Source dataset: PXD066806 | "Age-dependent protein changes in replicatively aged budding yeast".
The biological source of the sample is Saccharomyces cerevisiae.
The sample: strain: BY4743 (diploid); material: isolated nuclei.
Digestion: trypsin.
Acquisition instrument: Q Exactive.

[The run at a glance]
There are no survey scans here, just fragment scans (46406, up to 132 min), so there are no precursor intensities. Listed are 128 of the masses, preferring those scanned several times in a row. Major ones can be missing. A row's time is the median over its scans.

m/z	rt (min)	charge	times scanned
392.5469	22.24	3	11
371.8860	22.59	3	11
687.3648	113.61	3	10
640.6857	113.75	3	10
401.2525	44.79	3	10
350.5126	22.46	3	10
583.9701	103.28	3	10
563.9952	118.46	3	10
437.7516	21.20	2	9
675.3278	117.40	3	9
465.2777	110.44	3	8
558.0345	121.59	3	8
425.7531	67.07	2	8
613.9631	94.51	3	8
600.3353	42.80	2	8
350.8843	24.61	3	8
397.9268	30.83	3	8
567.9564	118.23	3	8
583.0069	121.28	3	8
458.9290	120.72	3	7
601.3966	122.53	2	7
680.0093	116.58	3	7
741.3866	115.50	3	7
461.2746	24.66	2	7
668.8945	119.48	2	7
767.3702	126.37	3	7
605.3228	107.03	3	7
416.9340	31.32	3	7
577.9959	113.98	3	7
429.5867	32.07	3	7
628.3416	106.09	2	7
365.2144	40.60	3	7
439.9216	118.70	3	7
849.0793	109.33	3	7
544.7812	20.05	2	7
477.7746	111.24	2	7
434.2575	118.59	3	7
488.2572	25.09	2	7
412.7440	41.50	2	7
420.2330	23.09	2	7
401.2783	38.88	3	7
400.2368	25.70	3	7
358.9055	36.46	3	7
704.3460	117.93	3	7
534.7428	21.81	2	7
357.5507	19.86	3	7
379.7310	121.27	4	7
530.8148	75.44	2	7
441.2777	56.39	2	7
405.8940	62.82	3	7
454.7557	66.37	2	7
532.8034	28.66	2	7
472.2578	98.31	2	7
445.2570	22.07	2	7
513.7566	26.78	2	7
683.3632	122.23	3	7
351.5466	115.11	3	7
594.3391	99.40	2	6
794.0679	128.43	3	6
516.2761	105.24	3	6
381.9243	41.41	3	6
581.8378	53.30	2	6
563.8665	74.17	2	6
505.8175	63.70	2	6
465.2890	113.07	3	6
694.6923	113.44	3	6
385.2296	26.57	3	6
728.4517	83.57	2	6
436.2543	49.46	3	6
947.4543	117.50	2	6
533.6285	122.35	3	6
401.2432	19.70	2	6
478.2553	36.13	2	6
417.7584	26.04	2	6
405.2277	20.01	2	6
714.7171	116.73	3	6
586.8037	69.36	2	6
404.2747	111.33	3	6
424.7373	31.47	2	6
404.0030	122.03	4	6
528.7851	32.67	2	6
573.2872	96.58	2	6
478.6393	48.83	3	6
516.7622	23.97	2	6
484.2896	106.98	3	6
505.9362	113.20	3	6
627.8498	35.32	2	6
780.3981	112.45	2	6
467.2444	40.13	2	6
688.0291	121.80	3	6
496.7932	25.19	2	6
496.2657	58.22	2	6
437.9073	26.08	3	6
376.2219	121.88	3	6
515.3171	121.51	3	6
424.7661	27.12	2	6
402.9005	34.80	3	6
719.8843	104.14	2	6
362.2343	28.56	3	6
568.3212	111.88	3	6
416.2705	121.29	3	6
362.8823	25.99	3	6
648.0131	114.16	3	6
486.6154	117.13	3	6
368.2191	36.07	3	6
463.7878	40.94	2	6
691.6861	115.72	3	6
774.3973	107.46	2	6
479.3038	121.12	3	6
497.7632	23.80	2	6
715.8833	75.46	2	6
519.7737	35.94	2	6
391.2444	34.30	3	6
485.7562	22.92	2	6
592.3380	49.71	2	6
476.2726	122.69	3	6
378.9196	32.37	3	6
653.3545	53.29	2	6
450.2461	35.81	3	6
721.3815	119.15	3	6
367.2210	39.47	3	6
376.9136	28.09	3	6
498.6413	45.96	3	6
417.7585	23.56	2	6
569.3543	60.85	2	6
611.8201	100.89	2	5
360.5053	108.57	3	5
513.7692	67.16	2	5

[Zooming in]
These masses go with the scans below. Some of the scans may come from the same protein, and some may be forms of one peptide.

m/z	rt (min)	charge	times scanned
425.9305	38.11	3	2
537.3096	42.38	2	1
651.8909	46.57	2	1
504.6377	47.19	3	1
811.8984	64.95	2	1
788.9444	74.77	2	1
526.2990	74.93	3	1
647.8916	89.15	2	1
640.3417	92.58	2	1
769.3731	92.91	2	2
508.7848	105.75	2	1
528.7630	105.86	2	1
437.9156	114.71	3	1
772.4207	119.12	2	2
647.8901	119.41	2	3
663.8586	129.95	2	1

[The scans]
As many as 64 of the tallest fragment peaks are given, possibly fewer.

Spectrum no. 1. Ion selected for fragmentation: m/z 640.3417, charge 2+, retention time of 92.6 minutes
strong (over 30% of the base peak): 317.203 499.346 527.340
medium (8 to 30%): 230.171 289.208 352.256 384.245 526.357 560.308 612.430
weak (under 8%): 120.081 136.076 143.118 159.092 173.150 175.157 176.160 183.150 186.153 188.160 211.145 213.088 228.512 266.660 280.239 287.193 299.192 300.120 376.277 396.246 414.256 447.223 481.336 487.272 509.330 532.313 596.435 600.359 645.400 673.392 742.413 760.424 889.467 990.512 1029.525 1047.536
Putative IDs:
* (tmt)-GC(cam)IISETGIT (high)
From: NADP-specific glutamate dehydrogenase 1 (GDH1, P07262) (or a close relative)
Marked peaks: cleaved tag (230.171); b3 (560.308); b4 (673.392); b2 (447.223); b5 (760.424); b1 (287.193); a3 (532.313); b6 (889.467); b8 (1047.536); b7 (990.512); b5-H2O (742.413); a4 (645.400); b8-H2O (1029.525)

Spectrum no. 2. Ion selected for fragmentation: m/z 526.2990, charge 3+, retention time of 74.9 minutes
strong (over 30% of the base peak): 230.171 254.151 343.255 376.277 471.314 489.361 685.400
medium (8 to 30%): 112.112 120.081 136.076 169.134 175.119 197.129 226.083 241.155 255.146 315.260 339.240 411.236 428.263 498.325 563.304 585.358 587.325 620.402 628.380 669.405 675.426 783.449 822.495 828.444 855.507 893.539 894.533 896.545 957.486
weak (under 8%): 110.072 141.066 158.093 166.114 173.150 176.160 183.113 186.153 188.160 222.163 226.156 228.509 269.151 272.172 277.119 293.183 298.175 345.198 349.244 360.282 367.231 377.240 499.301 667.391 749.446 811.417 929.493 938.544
Putative IDs:
* (tmt)-IQNQDEMLK(tmt) (moderate)
* (tmt)-IQNQDEMIK(tmt) (very low)
Mass alone cannot separate the I and L versions.
From: ADP,ATP carrier protein 2 (PET9, P18239) (or a close relative)
Marked peaks for the first candidate: cleaved tag (230.171); y1 (376.277); y2 (489.361); b1 (343.255); b2 (471.314); b5 (828.444); y3 (620.402); b3 (585.358); a1 (315.260); b6 (957.486); a6 (929.493); y4 (749.446); b5-NH3 (811.417)

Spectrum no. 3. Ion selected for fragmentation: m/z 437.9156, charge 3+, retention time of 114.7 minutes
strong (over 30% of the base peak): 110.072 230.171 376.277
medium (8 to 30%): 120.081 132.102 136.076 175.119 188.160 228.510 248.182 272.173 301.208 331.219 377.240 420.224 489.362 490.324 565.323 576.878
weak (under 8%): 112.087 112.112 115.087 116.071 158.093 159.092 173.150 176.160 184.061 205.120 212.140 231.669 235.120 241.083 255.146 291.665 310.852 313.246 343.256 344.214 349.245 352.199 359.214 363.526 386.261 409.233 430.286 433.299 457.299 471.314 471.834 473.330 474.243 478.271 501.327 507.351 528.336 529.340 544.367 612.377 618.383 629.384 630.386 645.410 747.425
Putative IDs:
* (tmt)-FIQEGVHPR (very high)
From: T-complex protein 1 subunit zeta (CCT6, P39079)
Marked peaks: cleaved tag (230.171); imm. H (110.072); imm. F (120.081); y1 (175.119); b1 (377.240); b2 (490.324); y2 (272.173); y5 (565.323); y2-NH3 (255.146); b3 (618.383); y1-NH3 (158.093); y3 (409.233); imm. R-NH3 (112.087); y3 2+ (205.120); a1 (349.245); b4 (747.425)

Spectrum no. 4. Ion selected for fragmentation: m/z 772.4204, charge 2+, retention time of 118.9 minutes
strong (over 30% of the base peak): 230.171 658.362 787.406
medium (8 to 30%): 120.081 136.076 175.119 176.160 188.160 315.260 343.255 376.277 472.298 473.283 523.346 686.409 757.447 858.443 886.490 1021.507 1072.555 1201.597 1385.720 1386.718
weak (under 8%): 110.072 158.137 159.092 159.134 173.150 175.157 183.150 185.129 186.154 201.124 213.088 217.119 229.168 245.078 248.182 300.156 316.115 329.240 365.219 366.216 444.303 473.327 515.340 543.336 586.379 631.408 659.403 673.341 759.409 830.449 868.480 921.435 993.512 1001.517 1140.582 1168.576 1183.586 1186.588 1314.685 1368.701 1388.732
Putative IDs: none found

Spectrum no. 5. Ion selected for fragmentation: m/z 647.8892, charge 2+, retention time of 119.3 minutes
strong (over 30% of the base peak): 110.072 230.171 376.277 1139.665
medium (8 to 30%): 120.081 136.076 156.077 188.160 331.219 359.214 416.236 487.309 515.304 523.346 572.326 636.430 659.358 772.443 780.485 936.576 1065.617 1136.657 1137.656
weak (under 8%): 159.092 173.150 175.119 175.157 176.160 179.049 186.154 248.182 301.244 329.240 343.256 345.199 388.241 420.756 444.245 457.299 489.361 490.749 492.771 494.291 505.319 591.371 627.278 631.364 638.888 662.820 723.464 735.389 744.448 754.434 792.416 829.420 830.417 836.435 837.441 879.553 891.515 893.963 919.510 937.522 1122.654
Putative IDs:
* (tmt)-EGVGSLFK(tmt) (very high)
From: ADP,ATP carrier protein 2 (PET9, P18239) (or a close relative)
Marked peaks: cleaved tag (230.171); y1 (376.277); b5 (659.358); b1 (359.214); a1 (331.219); imm. F (120.081); b2 (416.236); y5 (780.485); y2 (523.346); b6 (772.443); y7 (936.576); a3 (487.309); b3 (515.304); y3 (636.430); b4 (572.326); b7 (919.510); a6 (744.448); a5 (631.364); y4 (723.464); a7 (891.515); a2 (388.241); y6 (879.553); p-H2O 2+ (638.888); b6-H2O (754.434)

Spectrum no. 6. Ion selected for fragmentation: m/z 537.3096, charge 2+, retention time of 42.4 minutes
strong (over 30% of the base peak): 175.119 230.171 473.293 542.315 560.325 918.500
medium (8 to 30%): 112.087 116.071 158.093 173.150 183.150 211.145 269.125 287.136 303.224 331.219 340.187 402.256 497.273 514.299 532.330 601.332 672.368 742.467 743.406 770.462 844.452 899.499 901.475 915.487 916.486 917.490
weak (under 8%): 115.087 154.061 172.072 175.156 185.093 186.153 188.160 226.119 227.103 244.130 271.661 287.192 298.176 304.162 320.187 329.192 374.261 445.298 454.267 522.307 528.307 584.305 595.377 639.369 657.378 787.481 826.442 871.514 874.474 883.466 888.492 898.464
Putative IDs:
* (tmt)-TAASPIER (very high)
From: ADP,ATP carrier protein 2 (PET9, P18239) (or a close relative)
Marked peaks: b4 (560.325); y1 (175.119); cleaved tag (230.171); b4-H2O (542.315); b3 (473.293); y7 (743.406); y4-NH3 (497.273); b2 (402.256); b6 (770.462); internal-PI-CO (183.150); b1 (331.219); y4 (514.299); y1-NH3 (158.093); y2-NH3 (287.136); a6 (742.467); y6 (672.368); a1 (303.224); imm. R-NH3 (112.087); internal-PIE (340.187); a4 (532.330); y5 (601.332); internal-PI (211.145); b7 (899.499); y2 (304.162); p-H2O 2+ (528.307); a3 (445.298); a2 (374.261); y5-NH3 (584.305); b5-H2O (639.369); a7 (871.514); b5 (657.378); internal-SP (185.093); internal-SPI (298.176)

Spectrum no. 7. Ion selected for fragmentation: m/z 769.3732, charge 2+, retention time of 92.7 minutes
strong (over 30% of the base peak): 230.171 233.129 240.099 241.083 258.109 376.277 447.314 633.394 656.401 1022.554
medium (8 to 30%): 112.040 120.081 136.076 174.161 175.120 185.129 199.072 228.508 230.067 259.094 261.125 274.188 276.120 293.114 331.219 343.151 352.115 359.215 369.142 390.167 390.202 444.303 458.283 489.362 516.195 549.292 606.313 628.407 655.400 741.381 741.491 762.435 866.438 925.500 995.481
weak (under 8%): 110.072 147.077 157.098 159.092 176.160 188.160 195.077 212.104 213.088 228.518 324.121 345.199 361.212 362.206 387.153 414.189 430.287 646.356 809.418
Putative IDs:
* (ac)-SEQEPYEWAK(tmt) (very high)
From: ER membrane protein complex subunit 4 (EMC4, P53073)
Marked peaks: cleaved tag (230.171); y3 (633.394); b2-H2O (241.083); y2 (447.314); y6 (1022.554); y1 (376.277); y4 (762.435); imm. Y (136.076); internal-EPY (390.167); b3-H2O (369.142); b2 (259.094); y5 (925.500); b4 (516.195); imm. W (159.092); b3 (387.153); y2-NH3 (430.287)

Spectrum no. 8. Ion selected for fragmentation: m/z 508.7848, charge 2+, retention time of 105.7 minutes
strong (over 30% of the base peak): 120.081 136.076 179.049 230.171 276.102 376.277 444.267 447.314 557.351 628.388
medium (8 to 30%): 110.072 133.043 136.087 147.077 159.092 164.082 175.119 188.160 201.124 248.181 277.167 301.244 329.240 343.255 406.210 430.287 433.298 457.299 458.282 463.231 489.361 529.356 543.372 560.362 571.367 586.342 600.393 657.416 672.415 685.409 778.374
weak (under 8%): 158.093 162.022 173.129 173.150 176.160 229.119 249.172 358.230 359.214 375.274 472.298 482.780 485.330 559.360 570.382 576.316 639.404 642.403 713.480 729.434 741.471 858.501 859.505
Putative IDs:
* (tmt)-VDIALPC(cam) (very high)
From: NADP-specific glutamate dehydrogenase 1 (GDH1, P07262) (or a close relative)
Marked peaks: cleaved tag (230.171); y2 (276.102); b4 (628.388); b2 (444.267); y1 (179.049); b3 (557.351); b1 (329.240); a4 (600.393); a3 (529.356); imm. C(cam) (133.043); a1 (301.244); b5 (741.471); a5 (713.480)

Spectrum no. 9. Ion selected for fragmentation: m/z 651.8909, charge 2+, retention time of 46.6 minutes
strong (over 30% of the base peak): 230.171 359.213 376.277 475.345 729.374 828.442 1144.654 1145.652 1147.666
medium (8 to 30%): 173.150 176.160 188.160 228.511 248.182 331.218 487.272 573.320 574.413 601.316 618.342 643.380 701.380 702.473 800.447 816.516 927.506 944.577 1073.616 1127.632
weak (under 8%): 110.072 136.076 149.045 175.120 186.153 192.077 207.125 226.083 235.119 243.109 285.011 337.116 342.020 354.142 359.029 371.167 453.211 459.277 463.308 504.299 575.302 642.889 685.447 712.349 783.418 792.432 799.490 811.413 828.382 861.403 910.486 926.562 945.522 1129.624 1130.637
Putative IDs:
* (tmt)-EQNQVVK(tmt) (very high)
From: Uncharacterized membrane protein YHL071W (YHL017W, P38745)
Marked peaks: cleaved tag (230.171); b4 (729.374); y1 (376.277); b5 (828.442); b1 (359.213); y2 (475.345); p-NH3 2+ (643.380); b6 (927.506); a1 (331.218); a4 (701.380); y3 (574.413); b3 (601.316); b2 (487.272); a5 (800.447); y6 (944.577); y4 (702.473); y5 (816.516); a3 (573.320); a2 (459.277); internal-QN (243.109); b4-NH3 (712.349); p-H2O 2+ (642.889); y4-NH3 (685.447); internal-QNQ (371.167); b5-NH3 (811.413); y5-NH3 (799.490); b6-NH3 (910.486)

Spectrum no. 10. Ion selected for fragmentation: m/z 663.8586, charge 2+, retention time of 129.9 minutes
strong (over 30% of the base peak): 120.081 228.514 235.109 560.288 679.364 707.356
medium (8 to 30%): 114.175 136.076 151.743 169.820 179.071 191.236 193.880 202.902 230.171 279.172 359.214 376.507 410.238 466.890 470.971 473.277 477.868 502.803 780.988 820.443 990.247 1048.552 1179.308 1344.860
Putative IDs:
* (tmt)-ESNFLIDFL (very high)
From: ADP,ATP carrier protein 2 (PET9, P18239)
Marked peaks: imm. F (120.081); b4 (707.356); b3 (560.288); a4 (679.364); b5 (820.443); cleaved tag (230.171); y2 (279.172); b7 (1048.552); b1 (359.214)

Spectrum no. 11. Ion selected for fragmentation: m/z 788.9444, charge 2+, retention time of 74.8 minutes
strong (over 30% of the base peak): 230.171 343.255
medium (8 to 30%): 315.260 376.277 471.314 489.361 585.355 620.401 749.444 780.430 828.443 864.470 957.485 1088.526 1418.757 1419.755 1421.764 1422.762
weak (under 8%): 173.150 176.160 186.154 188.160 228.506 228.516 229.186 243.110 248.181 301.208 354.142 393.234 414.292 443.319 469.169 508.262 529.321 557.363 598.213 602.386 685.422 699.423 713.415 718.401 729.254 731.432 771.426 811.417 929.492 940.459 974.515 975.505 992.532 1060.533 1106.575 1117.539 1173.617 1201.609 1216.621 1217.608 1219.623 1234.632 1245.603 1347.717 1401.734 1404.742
Putative IDs:
* (tmt)-IQNQDEMLK(tmt) (moderate)
* (tmt)-IQNQDEMIK(tmt) (very low)
Mass alone cannot separate the I and L versions.
From: ADP,ATP carrier protein 2 (PET9, P18239) (or a close relative)
Marked peaks for the first candidate: cleaved tag (230.171); b1 (343.255); y1 (376.277); b5 (828.443); a1 (315.260); b6 (957.485); y4 (749.444); b2 (471.314); b7 (1088.526); y3 (620.401); y2 (489.361); y5 (864.470); b3 (585.355); p-NH3 2+ (780.430); y8 (1234.632); y7 (1106.575); y8-NH3 (1217.608); b8 (1201.609); y4-H2O (731.432); b4 (713.415); a7 (1060.533); a6 (929.492); y6 (992.532); a4 (685.422); a2 (443.319); internal-QN (243.110); b6-NH3 (940.459); a3 (557.363); y8-H2O (1216.621); b5-NH3 (811.417); a8 (1173.617); y6-NH3 (975.505); y6-H2O (974.515)

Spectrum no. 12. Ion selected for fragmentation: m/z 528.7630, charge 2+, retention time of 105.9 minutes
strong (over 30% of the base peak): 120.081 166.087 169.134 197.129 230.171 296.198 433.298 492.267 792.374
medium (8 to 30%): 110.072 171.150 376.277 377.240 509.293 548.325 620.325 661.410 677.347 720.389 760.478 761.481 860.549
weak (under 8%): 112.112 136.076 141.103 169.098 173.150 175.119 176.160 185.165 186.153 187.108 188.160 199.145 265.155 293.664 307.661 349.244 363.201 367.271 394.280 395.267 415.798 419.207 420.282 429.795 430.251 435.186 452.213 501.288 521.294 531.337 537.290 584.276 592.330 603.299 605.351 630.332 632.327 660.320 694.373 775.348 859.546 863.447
Putative IDs:
* (tmt)-FDQGDVF (very high)
From: NADP-specific glutamate dehydrogenase 1 (GDH1, P07262)
Marked peaks: b5 (792.374); imm. F (120.081); cleaved tag (230.171); b2 (492.267); y1 (166.087); b1 (377.240); b4 (677.347); b3 (620.325); b4-NH3 (660.320); a1 (349.244); a3 (592.330); y2 (265.155); b5-NH3 (775.348); b3-NH3 (603.299)

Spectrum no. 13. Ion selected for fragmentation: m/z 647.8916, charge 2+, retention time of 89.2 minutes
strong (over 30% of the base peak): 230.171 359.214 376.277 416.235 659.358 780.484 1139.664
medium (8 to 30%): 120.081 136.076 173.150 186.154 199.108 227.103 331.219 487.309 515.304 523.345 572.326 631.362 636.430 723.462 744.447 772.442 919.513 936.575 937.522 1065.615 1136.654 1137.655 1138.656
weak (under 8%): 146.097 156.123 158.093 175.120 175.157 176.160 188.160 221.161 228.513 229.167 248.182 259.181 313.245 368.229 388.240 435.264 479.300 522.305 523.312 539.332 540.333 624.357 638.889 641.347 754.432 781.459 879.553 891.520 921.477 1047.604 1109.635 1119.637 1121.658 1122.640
The same precursor as scan 5, but 30 min earlier. The peaks in common include scan 5's b7, y1, y2, y3, y4, y5, y6 and y7.
Putative IDs:
* (tmt)-EGVGSLFK(tmt) (very high)
From: ADP,ATP carrier protein 2 (PET9, P18239) (or a close relative)
Marked peaks: cleaved tag (230.171); y1 (376.277); b5 (659.358); y5 (780.484); b1 (359.214); b2 (416.235); y7 (936.575); y2 (523.345); a3 (487.309); b6 (772.442); a1 (331.219); b3 (515.304); b4 (572.326); b7 (919.513); a6 (744.447); imm. F (120.081); y3 (636.430); y4 (723.462); a5 (631.362); y6 (879.553); b5-H2O (641.347); a7 (891.520); b6-H2O (754.432); p-H2O 2+ (638.889); a2 (388.240)

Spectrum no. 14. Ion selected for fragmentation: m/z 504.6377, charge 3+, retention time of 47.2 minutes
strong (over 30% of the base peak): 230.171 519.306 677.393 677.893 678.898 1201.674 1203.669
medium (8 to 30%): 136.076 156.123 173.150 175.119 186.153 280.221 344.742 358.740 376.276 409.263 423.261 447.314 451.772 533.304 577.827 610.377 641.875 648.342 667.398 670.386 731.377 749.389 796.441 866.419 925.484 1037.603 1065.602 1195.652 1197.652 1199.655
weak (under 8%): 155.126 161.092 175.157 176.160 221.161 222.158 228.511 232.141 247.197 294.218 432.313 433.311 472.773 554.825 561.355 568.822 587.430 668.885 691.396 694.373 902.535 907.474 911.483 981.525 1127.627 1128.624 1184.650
Putative IDs:
* (tmt)-K(tmt)EEGYAK(tmt) (very high)
From: ADP,ATP carrier protein 2 (PET9, P18239)
Marked peaks: cleaved tag (230.171); y4 (667.398); y1 (376.276); b3 2+ (423.261); y2 (447.314); y6 (925.484); b4 2+ (451.772); y5 (796.441); b5 2+ (533.304); b2 2+ (358.740); a5 (1037.603); imm. Y (136.076); b5 (1065.602); y3 (610.377); b6 2+ (568.822); b4 (902.535); b1 2+ (294.218); y6-H2O (907.474); b1 (587.430)

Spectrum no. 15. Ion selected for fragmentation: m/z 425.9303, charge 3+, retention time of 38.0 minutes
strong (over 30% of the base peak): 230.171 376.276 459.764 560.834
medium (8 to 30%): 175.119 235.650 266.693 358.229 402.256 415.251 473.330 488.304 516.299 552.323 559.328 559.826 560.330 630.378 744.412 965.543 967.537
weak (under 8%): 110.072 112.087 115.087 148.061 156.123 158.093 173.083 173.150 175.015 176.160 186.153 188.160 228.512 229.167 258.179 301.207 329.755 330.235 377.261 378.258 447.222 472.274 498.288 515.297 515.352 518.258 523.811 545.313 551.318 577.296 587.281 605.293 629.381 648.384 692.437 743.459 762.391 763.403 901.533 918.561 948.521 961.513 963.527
Putative IDs:
* (tmt)-QGTLDRK(tmt) (very high)
From: ADP,ATP carrier protein 2 (PET9, P18239)
Marked peaks: cleaved tag (230.171); y1 (376.276); y2 2+ (266.693); b3 (516.299); y3-NH3 (630.378); b5 (744.412); b2 (415.251); b1 (358.229); a3 (488.304); y2-NH3 (515.352); b3-H2O (498.288); y6-NH3 (901.533); imm. R-NH3 (112.087); b4 (629.381); a1 (330.235); y6 (918.561); y2-NH3 2+ (258.179); y4-NH3 (743.459)

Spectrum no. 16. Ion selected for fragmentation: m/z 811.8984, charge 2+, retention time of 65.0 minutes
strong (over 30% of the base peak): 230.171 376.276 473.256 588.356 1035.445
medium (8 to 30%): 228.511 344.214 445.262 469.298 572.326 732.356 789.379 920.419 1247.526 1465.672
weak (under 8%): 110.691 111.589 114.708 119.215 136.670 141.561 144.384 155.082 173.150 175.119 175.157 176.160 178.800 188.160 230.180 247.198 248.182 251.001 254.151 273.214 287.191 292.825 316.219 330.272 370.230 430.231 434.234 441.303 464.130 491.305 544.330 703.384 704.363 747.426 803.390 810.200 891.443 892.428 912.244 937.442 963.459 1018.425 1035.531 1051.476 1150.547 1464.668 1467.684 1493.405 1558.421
Putative IDs:
* (tmt)-NEVC(cam)GMDPDK(tmt) (very high)
From: T-complex protein 1 subunit zeta (CCT6, P39079)
Marked peaks: y3 (588.356); cleaved tag (230.171); b7 (1035.445); y1 (376.276); b2 (473.256); b3 (572.326); a2 (445.262); b1 (344.214); b4 (732.356); b5 (789.379); b6 (920.419); b9 (1247.526); y4 (703.384); y7 (1051.476); a3 (544.330); y6 (891.443); a1 (316.219); y2 (491.305); y8 (1150.547); a6 (892.428); a4 (704.363); p-NH3 2+ (803.390); b7-NH3 (1018.425); internal-C(cam)GMD (464.130)

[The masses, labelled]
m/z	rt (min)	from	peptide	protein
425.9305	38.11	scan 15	(tmt)-QGTLDRK(tmt)	PET9
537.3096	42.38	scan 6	(tmt)-TAASPIER	PET9 (or a close relative)
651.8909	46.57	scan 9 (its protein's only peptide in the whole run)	(tmt)-EQNQVVK(tmt)	YHL017W (rests on one peptide)
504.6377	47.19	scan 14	(tmt)-K(tmt)EEGYAK(tmt)	PET9
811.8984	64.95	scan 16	(tmt)-NEVC(cam)GMDPDK(tmt)	CCT6
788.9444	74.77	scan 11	(tmt)-IQNQDEMLK(tmt) (I or L uncertain)	PET9 (or a close relative)
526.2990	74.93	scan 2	(tmt)-IQNQDEMLK(tmt) (I or L uncertain)	PET9 (or a close relative)
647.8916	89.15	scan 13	(tmt)-EGVGSLFK(tmt)	PET9 (or a close relative)
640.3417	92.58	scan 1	(tmt)-GC(cam)IISETGIT	GDH1 (or a close relative)
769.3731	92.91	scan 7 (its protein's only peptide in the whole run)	(ac)-SEQEPYEWAK(tmt)	EMC4 (rests on one peptide)
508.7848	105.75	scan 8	(tmt)-VDIALPC(cam)	GDH1 (or a close relative)
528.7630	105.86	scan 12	(tmt)-FDQGDVF	GDH1
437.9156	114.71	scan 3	(tmt)-FIQEGVHPR	CCT6
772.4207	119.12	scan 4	unknown	-
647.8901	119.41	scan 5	(tmt)-EGVGSLFK(tmt)	PET9 (or a close relative)
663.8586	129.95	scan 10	(tmt)-ESNFLIDFL	PET9

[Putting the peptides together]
- Scans 1, 8 and 12: 3 peptides of NADP-specific glutamate dehydrogenase 1 (GDH1, P07262). These scans cover residues 251-260, 307-313 and 448-454 of its 454 residues. 2 of the peptides could also come from a close relative.
- Scans 2, 5, 6, 10, 11, 13, 14 and 15: 6 peptides of ADP,ATP carrier protein 2 (PET9, P18239). These scans cover residues 20-28, 39-46, 51-66, 119-125 and 279-286 of its 318 residues. 3 of the peptides could also come from a close relative.
- Scans 3 and 16: 2 peptides of T-complex protein 1 subunit zeta (CCT6, P39079). These scans cover residues 108-116 and 282-291 of its 546 residues.